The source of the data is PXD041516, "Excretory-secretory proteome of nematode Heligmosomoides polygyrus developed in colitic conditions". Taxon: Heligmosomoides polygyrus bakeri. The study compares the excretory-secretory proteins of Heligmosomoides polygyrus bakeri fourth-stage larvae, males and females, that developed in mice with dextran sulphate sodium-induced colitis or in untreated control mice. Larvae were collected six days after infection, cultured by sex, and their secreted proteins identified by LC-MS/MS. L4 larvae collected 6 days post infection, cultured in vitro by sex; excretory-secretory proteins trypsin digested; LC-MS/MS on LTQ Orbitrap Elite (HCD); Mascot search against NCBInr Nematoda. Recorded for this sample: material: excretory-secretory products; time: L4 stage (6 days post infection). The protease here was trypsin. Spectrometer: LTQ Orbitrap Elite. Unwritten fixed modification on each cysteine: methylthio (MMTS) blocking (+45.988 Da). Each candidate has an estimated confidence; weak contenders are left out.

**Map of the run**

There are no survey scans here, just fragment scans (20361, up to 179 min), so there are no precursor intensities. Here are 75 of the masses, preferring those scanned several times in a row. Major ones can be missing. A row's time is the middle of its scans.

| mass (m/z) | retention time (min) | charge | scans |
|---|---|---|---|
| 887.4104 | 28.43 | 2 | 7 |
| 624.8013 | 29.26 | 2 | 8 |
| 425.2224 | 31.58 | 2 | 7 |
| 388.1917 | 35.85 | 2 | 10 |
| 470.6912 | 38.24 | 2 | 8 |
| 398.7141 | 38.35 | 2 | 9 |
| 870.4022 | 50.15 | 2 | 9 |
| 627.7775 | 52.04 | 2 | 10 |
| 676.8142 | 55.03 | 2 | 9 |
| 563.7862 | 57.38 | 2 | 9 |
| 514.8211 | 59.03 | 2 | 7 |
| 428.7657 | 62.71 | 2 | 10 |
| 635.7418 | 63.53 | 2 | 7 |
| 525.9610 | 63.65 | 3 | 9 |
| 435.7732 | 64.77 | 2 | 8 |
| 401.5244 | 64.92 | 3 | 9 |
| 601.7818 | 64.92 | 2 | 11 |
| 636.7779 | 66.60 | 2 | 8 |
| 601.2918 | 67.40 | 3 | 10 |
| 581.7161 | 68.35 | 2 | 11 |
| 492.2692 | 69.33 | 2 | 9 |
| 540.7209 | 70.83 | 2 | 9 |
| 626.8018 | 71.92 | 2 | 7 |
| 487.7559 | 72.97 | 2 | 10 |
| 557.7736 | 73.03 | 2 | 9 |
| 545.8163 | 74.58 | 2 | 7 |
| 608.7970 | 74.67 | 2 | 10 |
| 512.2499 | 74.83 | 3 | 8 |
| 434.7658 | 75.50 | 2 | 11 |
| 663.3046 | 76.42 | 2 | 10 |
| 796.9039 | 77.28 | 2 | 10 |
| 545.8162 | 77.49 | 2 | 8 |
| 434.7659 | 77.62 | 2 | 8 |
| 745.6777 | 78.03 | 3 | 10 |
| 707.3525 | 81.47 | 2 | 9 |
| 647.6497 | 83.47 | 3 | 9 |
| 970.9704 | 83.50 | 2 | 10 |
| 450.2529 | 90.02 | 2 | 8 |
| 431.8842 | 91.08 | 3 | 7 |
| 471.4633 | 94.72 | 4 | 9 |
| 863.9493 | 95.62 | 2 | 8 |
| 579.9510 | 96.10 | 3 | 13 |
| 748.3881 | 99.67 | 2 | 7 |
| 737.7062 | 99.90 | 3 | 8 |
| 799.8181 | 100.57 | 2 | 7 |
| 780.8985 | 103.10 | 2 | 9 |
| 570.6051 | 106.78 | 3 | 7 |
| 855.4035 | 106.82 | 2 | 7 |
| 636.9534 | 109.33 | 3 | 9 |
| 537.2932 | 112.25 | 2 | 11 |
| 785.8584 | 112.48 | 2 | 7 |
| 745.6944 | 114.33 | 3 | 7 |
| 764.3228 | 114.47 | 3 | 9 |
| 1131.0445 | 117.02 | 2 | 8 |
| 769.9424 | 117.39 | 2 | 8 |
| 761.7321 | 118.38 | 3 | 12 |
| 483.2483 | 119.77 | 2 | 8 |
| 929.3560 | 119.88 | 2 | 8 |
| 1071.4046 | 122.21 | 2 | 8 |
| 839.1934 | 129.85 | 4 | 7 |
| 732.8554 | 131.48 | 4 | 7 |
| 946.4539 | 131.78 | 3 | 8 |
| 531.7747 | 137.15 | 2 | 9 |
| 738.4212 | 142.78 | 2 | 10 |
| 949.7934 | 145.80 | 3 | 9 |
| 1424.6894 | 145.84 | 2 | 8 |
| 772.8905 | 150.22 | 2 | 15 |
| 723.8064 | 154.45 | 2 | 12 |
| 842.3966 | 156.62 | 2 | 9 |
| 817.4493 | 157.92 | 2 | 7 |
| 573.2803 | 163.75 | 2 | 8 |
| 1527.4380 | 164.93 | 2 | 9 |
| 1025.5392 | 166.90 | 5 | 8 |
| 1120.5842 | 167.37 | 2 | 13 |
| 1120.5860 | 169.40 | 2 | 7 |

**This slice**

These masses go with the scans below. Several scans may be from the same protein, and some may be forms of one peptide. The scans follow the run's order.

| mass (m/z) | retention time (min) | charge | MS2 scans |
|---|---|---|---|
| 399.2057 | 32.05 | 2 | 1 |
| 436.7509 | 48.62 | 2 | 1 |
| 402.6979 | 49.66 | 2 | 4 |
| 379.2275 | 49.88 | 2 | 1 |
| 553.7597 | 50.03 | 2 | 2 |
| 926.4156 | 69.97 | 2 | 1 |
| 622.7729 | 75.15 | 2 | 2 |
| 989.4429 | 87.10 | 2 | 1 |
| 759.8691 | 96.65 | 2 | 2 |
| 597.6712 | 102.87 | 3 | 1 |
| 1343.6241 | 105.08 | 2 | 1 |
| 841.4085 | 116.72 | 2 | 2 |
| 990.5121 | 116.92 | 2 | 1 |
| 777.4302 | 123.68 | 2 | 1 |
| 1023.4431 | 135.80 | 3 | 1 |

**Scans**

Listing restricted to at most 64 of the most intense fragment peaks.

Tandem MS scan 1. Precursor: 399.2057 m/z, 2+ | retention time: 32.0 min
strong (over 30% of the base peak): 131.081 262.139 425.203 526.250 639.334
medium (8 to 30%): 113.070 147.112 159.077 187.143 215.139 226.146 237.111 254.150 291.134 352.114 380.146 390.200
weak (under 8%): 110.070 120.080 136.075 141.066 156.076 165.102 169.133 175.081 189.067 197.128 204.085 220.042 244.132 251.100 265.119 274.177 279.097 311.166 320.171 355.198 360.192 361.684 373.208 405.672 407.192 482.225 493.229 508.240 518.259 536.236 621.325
Peak identities: 147.112 (y1 +K), 262.139 (y2 +D), 425.203 (y3 +Y), 526.250 (y4 +T), 639.334 (y5 +I), 320.171 (y5^2), 159.077 (b2 +GT), 373.208 (b4 +IT), 244.132 (y2-H2O), 407.192 (y3-H2O), 508.240 (y4-H2O), 621.325 (y5-H2O), 311.166 (y5-H2O^2), 141.066 (b2-H2O), 254.150 (b3-H2O), 355.198 (b4-H2O), 518.259 (b5-H2O), 131.081 (a2), 390.200 (p-H2O^2), 187.143 (internal TI-CO), 197.128 (internal TI-H2O), 215.139 (internal TI), 251.100 (internal YD-CO), 265.119 (internal TY), 279.097 (internal YD), 380.146 (internal TYD), 493.229 (internal ITYD), 136.075 (immonium Y)
Suggested sequence: GTITYDK
Probability: 99%

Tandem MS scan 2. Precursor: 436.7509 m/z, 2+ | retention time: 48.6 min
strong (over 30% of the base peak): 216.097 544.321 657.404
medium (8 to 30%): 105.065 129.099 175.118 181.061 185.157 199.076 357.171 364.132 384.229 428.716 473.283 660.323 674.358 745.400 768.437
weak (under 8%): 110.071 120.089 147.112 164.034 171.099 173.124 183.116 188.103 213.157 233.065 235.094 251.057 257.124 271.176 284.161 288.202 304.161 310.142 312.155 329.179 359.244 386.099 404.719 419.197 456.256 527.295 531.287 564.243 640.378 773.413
Peak identities: 175.118 (y1 +R), 288.202 (y2 +L), 359.244 (y3 +A), 473.283 (y4 +N), 544.321 (y5 +A), 657.404 (y6 +I), 216.097 (b2 +SQ), 329.179 (b3 +I), 271.176 (y2-NH3), 456.256 (y4-NH3), 527.295 (y5-NH3), 640.378 (y6-NH3), 768.437 (y7-NH3), 312.155 (b3-NH3), 188.103 (a2), 257.124 (internal ANA)
Suggested sequence: SQIANALR
Probability: 99%

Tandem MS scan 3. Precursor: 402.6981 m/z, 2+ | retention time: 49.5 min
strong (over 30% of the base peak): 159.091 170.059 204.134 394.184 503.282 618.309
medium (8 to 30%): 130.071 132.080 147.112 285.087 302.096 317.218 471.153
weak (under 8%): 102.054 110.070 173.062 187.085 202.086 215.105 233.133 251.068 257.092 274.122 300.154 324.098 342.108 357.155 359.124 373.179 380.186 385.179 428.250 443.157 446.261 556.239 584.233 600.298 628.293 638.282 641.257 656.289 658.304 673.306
Peak identities: 147.112 (y1 +K), 204.134 (y2 +G), 317.218 (y3 +L), 446.261 (y4 +E), 503.282 (y5 +G), 618.309 (y6 +D), 428.250 (y4-H2O), 600.298 (y6-H2O), 394.184 (p-NH3^2), 300.154 (internal GEL), 302.096 (internal DGE), 102.054 (immonium E), 159.091 (immonium W)
Suggested sequence: WDGELGK
Probability: 99%

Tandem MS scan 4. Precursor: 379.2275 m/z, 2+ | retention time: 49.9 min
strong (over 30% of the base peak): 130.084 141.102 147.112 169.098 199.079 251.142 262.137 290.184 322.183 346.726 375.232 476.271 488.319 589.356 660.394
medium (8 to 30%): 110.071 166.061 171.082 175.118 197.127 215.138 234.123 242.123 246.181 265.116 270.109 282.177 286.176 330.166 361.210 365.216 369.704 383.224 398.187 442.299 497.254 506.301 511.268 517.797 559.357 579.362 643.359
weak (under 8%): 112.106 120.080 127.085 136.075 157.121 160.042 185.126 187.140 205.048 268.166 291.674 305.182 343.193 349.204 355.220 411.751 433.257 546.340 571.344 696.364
Peak identities: 147.112 (y1 +K), 262.137 (y2 +D), 476.271 (y4 +TL), 589.356 (y5 +I), 660.394 (y6 +A), 169.098 (b2 +PA), 282.177 (b3 +I), 383.224 (b4 +T), 130.084 (y1-NH3), 571.344 (y5-H2O), 286.176 (y5-H2O^2), 643.359 (y6-NH3), 322.183 (y6-NH3^2), 365.216 (b4-H2O), 141.102 (a2), 185.126 (internal AI), 197.127 (internal IT-H2O), 215.138 (internal IT), 330.166 (internal TLD)
Suggested sequence: PAITLDK
Probability: 99%

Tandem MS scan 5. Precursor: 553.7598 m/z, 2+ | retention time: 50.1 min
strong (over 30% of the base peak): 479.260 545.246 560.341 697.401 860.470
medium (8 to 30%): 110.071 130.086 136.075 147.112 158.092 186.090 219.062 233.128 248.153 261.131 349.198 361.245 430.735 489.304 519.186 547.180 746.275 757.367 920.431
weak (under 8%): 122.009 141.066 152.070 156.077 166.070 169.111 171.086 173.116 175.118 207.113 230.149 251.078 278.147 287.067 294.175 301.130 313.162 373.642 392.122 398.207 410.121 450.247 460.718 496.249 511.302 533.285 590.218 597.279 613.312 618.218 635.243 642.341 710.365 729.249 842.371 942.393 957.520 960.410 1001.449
Peak identities: 147.112 (y1 +K), 398.207 (y3 +HN), 511.302 (y4 +L), 642.341 (y5 +M), 757.367 (y6 +D), 920.431 (y7 +Y), 460.718 (y7^2), 186.090 (b2 +NA), 130.086 (y1-NH3), 313.162 (y5-NH3^2), 942.393 (b8-NH3), 158.092 (a2), 110.071 (immonium H), 136.075 (immonium Y)
Suggested sequence: NAYDMLHNK picked at isotope +1
Probability: 99%

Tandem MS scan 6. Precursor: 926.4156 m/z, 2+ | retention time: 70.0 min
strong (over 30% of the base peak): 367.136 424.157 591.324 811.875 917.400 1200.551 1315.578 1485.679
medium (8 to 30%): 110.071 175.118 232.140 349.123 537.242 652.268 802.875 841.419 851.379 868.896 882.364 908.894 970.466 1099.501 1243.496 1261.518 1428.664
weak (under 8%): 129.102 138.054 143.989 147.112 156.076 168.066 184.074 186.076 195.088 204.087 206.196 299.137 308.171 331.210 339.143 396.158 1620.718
Peak identities: 175.118 (y1 +R), 232.140 (y2 +G), 331.210 (y3 +V), 591.324 (y5 +PY), 841.419 (y7 +SY), 970.466 (y8 +E), 1099.501 (y9 +E), 1200.551 (y10 +T), 1315.578 (y11 +D), 1428.664 (y12 +I), 1485.679 (y13 +G), 811.875 (y14^2 +H), 868.896 (y15^2 +N), 367.136 (b3 +DNH), 424.157 (b4 +G), 537.242 (b5 +I), 652.268 (b6 +D), 882.364 (b8 +TE), 802.875 (y14-H2O^2), 349.123 (b3-H2O), 339.143 (a3), 917.400 (p-H2O^2), 195.088 (internal HG), 308.171 (internal HGI), 110.071 (immonium H)
Suggested sequence: DNHGIDTEESYPYVGR
Probability: 90%

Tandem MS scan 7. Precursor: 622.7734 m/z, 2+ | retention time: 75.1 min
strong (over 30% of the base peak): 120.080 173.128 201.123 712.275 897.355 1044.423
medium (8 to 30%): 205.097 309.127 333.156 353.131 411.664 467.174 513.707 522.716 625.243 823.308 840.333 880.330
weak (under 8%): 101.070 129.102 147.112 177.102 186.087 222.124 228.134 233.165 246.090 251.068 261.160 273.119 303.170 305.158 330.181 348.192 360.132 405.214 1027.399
Peak identities: 147.112 (y1 +K), 353.131 (y3 +CG), 467.174 (y4 +N), 625.243 (y6 +GT), 712.275 (y7 +S), 840.333 (y8 +Q), 897.355 (y9 +G), 1044.423 (y10 +F), 522.716 (y10^2), 201.123 (b2 +SL), 348.192 (b3 +F), 405.214 (b4 +G), 129.102 (y1-H2O), 823.308 (y8-NH3), 411.664 (y8-H2O^2), 880.330 (y9-NH3), 1027.399 (y10-NH3), 513.707 (y10-H2O^2), 330.181 (b3-H2O), 173.128 (a2), 177.102 (internal FG-CO), 186.087 (internal GQ), 205.097 (internal FG), 233.165 (internal LF-CO), 261.160 (internal LF), 273.119 (internal GQS), 333.156 (internal FGQ), 101.070 (immonium Q), 120.080 (immonium F)
Suggested sequence: SLFGQSGTNCGK
Probability: 99%

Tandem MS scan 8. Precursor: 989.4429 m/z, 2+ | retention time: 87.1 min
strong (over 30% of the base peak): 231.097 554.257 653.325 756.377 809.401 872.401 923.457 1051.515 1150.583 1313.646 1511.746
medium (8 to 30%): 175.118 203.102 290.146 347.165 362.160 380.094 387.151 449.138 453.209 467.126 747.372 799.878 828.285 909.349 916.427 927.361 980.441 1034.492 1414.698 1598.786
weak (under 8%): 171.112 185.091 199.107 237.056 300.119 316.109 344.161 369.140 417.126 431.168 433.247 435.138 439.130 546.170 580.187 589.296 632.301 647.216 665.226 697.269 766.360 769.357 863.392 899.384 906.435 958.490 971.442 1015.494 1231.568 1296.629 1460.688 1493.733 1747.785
Peak identities: 175.118 (y1 +R), 290.146 (y2 +D), 453.209 (y3 +Y), 554.257 (y4 +T), 653.325 (y5 +V), 923.457 (y8 +NGV), 1051.515 (y9 +Q), 1150.583 (y10 +V), 1313.646 (y11 +Y), 1414.698 (y12 +T), 1511.746 (y13 +P), 756.377 (y13^2), 1598.786 (y14 +S), 1747.785 (y15 +C), 231.097 (b2 +TE), 380.094 (b3 +C), 467.126 (b4 +S), 665.226 (b6 +PT), 828.285 (b7 +Y), 927.361 (b8 +V), 906.435 (y8-NH3), 1034.492 (y9-NH3), 1296.629 (y11-NH3), 1493.733 (y13-H2O), 747.372 (y13-H2O^2), 546.170 (b5-H2O), 647.216 (b6-H2O), 909.349 (b8-H2O), 203.102 (a2), 439.130 (a4), 171.112 (internal PT-CO), 185.091 (internal SP), 199.107 (internal PT), 435.138 (internal CSPT), 589.296 (internal PTYVQ)
Suggested sequence: TECSPTYVQNGVVTYDR
Probability: 90%

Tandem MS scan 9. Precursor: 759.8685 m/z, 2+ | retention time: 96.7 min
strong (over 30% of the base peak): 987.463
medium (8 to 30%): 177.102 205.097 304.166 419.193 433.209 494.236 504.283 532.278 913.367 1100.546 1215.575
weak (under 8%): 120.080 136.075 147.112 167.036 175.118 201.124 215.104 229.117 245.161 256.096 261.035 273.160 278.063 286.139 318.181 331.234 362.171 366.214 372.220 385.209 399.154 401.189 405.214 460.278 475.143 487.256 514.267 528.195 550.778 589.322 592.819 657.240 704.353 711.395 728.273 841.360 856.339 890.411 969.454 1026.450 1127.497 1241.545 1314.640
Peak identities: 147.112 (y1 +K), 331.234 (y3 +AL), 460.278 (y4 +E), 589.322 (y5 +E), 704.353 (y6 +D), 890.411 (y8 +EG), 987.463 (y9 +P), 494.236 (y9^2), 1100.546 (y10 +L), 550.778 (y10^2), 1215.575 (y11 +D), 1314.640 (y12 +V), 205.097 (b2 +GF), 304.166 (b3 +V), 419.193 (b4 +D), 532.278 (b5 +L), 969.454 (y9-H2O), 514.267 (b5-H2O), 177.102 (a2), 504.283 (a5), 201.124 (internal DL-CO), 215.104 (internal VD), 229.117 (internal DL), 362.171 (internal FVD), 399.154 (internal PEGD), 528.195 (internal PEGDE), 657.240 (internal PEGDEE), 120.080 (immonium F)
Suggested sequence: GFVDLPEGDEEALK
Probability: 99%

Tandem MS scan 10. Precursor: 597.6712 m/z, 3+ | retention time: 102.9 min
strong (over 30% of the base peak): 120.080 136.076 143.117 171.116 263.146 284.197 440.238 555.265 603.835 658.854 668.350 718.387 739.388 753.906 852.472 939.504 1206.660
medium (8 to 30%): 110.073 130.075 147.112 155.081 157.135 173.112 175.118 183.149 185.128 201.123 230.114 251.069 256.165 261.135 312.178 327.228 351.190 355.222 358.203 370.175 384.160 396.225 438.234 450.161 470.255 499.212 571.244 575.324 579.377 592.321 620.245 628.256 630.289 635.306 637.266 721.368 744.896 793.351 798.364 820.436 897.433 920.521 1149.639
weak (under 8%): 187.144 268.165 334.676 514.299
Peak identities: 175.118 (y1 +R), 312.178 (y2 +H), 440.238 (y4 +AG), 555.265 (y5 +D), 668.350 (y6 +I), 334.676 (y6^2), 739.388 (y7 +A), 852.472 (y8 +I), 939.504 (y9 +S), 470.255 (y9^2), 1149.639 (y11 +PI), 575.324 (y11^2), 1206.660 (y12 +G), 603.835 (y12^2), 718.387 (y14^2 +TQ), 753.906 (y15^2 +A), 171.116 (b2 +VA), 284.197 (b3 +L), 351.190 (y3-H2O), 658.854 (y13-H2O^2), 744.896 (y15-H2O^2), 920.521 (b10-H2O), 143.117 (a2), 155.081 (internal GP), 157.135 (internal AL-CO), 185.128 (internal AL), 201.123 (internal IS), 230.114 (internal TQ), 256.165 (internal ALA), 268.165 (internal GPI), 396.225 (internal QGPI), 110.073 (immonium H)
Suggested sequence: VALATQGPISIAIDAGHR picked at isotope +1
Probability: 99%

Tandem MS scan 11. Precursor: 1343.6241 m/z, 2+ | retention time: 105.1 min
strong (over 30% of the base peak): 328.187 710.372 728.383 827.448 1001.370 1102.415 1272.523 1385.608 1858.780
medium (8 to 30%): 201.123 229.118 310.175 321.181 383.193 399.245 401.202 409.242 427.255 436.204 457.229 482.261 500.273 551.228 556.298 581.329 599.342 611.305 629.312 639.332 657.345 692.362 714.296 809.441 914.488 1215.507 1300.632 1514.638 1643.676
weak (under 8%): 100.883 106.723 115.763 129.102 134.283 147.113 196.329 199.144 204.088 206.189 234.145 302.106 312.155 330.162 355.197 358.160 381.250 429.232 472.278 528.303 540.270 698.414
Peak identities: 147.113 (y1 +K), 234.145 (y2 +S), 321.181 (y3 +S), 436.204 (y4 +D), 551.228 (y5 +D), 714.296 (y6 +Y), 1001.370 (y9 +GDD), 1102.415 (y10 +T), 1215.507 (y11 +L), 1272.523 (y12 +G), 1385.608 (y13 +L), 1514.638 (y14 +E), 1643.676 (y15 +E), 1858.780 (y17 +SQ), 229.118 (b2 +EV), 328.187 (b3 +V), 427.255 (b4 +V), 556.298 (b5 +E), 657.345 (b6 +T), 728.383 (b7 +A), 827.448 (b8 +V), 914.488 (b9 +S), 1300.632 (b12 +QEE), 129.102 (y1-H2O), 310.175 (b3-H2O), 409.242 (b4-H2O), 639.332 (b6-H2O), 710.372 (b7-H2O), 809.441 (b8-H2O), 201.123 (a2), 528.303 (a5), 199.144 (internal VV), 401.202 (internal VETA), 429.232 (internal VVET)
Suggested sequence: EVVVETAVSQEELGLTGDDYDDSSK picked at isotope +1
Probability: 99%

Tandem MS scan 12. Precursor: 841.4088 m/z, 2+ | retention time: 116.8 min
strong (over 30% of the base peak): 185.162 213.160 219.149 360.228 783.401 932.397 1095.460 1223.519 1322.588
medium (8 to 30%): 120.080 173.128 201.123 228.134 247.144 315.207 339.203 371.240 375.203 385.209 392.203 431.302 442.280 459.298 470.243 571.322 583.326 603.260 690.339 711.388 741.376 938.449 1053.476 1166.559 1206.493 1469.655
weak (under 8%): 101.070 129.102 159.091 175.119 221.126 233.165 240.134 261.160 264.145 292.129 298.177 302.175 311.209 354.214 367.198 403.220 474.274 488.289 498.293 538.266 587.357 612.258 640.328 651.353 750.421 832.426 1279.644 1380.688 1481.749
Peak identities: 175.119 (y1 +R), 371.240 (y3 +PV), 442.280 (y4 +A), 571.322 (y5 +E), 783.401 (y7 +PD), 392.203 (y7^2), 932.397 (y8 +C), 1095.460 (y9 +Y), 1223.519 (y10 +Q), 612.258 (y10^2), 1322.588 (y11 +V), 1469.655 (y12 +F), 213.160 (b2 +VI), 360.228 (b3 +F), 459.298 (b4 +V), 587.357 (b5 +Q), 750.421 (b6 +Y), 354.214 (y3-NH3), 1206.493 (y10-NH3), 603.260 (y10-H2O^2), 431.302 (a4), 219.149 (internal FV-CO), 228.134 (internal VQ), 233.165 (internal IF-CO), 247.144 (internal FV), 261.160 (internal IF), 292.129 (internal QY), 375.203 (internal FVQ), 488.289 (internal IFVQ), 538.266 (internal FVQY), 101.070 (immonium Q), 120.080 (immonium F)
Suggested sequence: VIFVQYCPDEAPVR
Probability: 99%

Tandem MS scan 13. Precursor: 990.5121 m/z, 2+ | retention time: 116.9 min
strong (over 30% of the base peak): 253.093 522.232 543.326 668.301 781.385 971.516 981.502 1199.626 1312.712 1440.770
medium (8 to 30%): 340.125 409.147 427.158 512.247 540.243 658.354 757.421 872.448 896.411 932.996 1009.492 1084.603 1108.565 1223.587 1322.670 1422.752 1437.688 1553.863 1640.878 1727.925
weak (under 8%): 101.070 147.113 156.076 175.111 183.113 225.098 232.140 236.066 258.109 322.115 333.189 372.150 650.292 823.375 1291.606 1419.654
Peak identities: 232.140 (y2 +GR), 333.189 (y3 +T), 543.326 (y5 +PI), 658.354 (y6 +D), 757.421 (y7 +V), 872.448 (y8 +D), 971.516 (y9 +V), 1084.603 (y10 +I), 1199.626 (y11 +D), 1312.712 (y12 +I), 1440.770 (y13 +Q), 1553.863 (y14 +I), 1640.878 (y15 +S), 1727.925 (y16 +S), 932.996 (y17^2 +H), 253.093 (b2 +DH), 340.125 (b3 +S), 427.158 (b4 +S), 540.243 (b5 +I), 668.301 (b6 +Q), 781.385 (b7 +I), 896.411 (b8 +D), 1009.492 (b9 +I), 1108.565 (b10 +V), 1223.587 (b11 +D), 1322.670 (b12 +V), 1437.688 (b13 +D), 1422.752 (y13-H2O), 322.115 (b3-H2O), 409.147 (b4-H2O), 522.232 (b5-H2O), 650.292 (b6-H2O), 225.098 (a2), 512.247 (a5), 981.502 (p-H2O^2), 101.070 (immonium Q)
Suggested sequence: DHSSIQIDIVDVDPITGR
Probability: 90%

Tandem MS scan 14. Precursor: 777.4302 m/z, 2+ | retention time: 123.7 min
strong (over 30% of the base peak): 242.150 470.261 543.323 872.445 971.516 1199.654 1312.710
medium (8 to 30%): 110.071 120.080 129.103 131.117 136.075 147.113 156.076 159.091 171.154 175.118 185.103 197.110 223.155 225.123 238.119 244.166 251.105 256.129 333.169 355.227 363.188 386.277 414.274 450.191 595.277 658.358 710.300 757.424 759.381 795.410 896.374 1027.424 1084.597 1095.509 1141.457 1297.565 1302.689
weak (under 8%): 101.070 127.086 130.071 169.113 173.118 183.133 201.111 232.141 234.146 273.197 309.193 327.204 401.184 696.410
Against scan 13, this peptide measures about 426.16 Da lighter. Recurring here: scan 13's y2, y5, y6, y7, y8, y9, y10 and y12.
Peak identities: 175.118 (y1 +R), 232.141 (y2 +G), 543.323 (y5 +PIT), 658.358 (y6 +D), 757.424 (y7 +V), 872.445 (y8 +D), 971.516 (y9 +V), 1084.597 (y10 +I), 1312.710 (y12 +ID), 242.150 (b2 +IQ), 470.261 (b4 +ID), 225.123 (b2-NH3), 101.070 (immonium Q)
Suggested sequence: IQIDIVDVDPITGR
Probability: 99%

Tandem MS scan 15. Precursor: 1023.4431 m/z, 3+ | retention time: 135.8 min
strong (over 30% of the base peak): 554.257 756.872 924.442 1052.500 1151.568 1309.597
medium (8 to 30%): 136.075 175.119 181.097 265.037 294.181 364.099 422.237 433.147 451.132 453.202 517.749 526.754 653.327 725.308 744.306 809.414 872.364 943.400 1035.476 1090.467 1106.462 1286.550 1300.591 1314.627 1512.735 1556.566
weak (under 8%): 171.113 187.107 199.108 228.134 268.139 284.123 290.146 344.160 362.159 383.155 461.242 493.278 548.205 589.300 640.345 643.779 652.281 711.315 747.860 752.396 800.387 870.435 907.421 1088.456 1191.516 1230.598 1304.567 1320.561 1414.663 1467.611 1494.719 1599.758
Against scan 8, the neutral mass is about 1090.44 Da heavier. Shared peaks include that scan's y1, y2, y4 and y5.
Peak identities: 175.119 (y1 +R), 290.146 (y2 +D), 554.257 (y4 +TY), 653.327 (y5 +V), 752.396 (y6 +V), 809.414 (y7 +G), 924.442 (y8 +N[+0.9840]), 1052.500 (y9 +Q), 526.754 (y9^2), 1151.568 (y10 +V), 1314.627 (y11 +Y), 1512.735 (y13 +PT), 756.872 (y13^2), 1599.758 (y14 +S), 800.387 (y14^2), 1309.597 (y23^2), 364.099 (b3 +CDV), 451.132 (b4 +S), 744.306 (b7 +PPV), 872.364 (b8 +Q), 943.400 (b9 +A), 1090.467 (b10 +F), 1191.516 (b11 +T), 1320.561 (b12 +E), 907.421 (y8-NH3), 1035.476 (y9-NH3), 517.749 (y9-H2O^2), 1494.719 (y13-H2O), 747.860 (y13-H2O^2), 1300.591 (y23-H2O^2), 171.113 (internal PT-CO), 181.097 (internal PT-H2O), 187.107 (internal VS), 199.108 (internal PT), 228.134 (internal VQ), 294.181 (internal PPV), 422.237 (internal PPVQ), 461.242 (internal PTYV), 493.278 (internal PPVQA), 589.300 (internal PTYVQ), 640.345 (internal PPVQAF), 136.075 (immonium Y)
Suggested sequence: CDVSPPVQAFTECSPTYVQN[+0.9840]GVVTYDR
Probability: 99%

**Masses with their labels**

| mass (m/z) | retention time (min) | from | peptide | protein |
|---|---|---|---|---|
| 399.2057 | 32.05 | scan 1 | GTITYDK | Sushi domain-containing protein (A0A183F8Q1) |
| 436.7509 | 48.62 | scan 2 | SQIANALR | SERPIN domain-containing protein (A0A183FBA8) |
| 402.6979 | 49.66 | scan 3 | WDGELGK | Sushi domain-containing protein (A0A183F8Q1) |
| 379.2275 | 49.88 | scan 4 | PAITLDK | Sushi domain-containing protein (A0A183F8Q1) |
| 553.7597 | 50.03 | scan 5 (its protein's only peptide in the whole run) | NAYDMLHNK picked at isotope +1 | ADF-H domain-containing protein (A0A3P8A8R3) (rests on one peptide) |
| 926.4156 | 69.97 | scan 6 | DNHGIDTEESYPYVGR | Cathepsin L-like (A0A183GH66) |
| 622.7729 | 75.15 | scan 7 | SLFGQSGTNCGK | Sushi domain-containing protein (A0A183F8Q1) |
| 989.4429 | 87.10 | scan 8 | TECSPTYVQNGVVTYDR | Sushi domain-containing protein (A0A183F8Q1) |
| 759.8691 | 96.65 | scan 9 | GFVDLPEGDEEALK | Cathepsin L-like (A0A183GH66) |
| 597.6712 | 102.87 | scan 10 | VALATQGPISIAIDAGHR picked at isotope +1 | Cathepsin L-like (A0A183GH66) |
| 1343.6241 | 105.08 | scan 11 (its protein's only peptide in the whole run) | EVVVETAVSQEELGLTGDDYDDSSK picked at isotope +1 | ADF-H domain-containing protein (A0A3P8A8R3) (rests on one peptide) |
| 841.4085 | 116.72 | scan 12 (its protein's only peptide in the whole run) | VIFVQYCPDEAPVR | ADF-H domain-containing protein (A0A3P8A8R3) (rests on one peptide) |
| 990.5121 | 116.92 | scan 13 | DHSSIQIDIVDVDPITGR | Derlin (A0A3P8DQD8) |
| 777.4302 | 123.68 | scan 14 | IQIDIVDVDPITGR | Derlin (A0A3P8DQD8) |
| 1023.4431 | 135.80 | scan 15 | CDVSPPVQAFTECSPTYVQN[+0.9840]GVVTYDR | Sushi domain-containing protein (A0A183F8Q1) |

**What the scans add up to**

- Scans 1, 3, 4, 7, 8 and 15: 6 peptides of Sushi domain-containing protein (HPBE_LOCUS2544, A0A183F8Q1). These scans cover residues 19-32, 54-65 and 69-102 of its 133 residues.
- Scans 5, 11 and 12: 3 peptides of ADF-H domain-containing protein (HPBE_LOCUS12570, A0A3P8A8R3). These scans cover residues 31-55, 117-125 and 196-209 of its 256 residues.
- Scans 6, 9 and 10: 3 peptides of Cathepsin L-like (HPBE_LOCUS21889, A0A183GH66). These scans cover residues 205-220 and 237-268 of its 344 residues.
- Scans 13 and 14: 2 peptides of Derlin (HPBE_LOCUS22727, A0A3P8DQD8). These scans cover residues 254-271 of its 310 residues.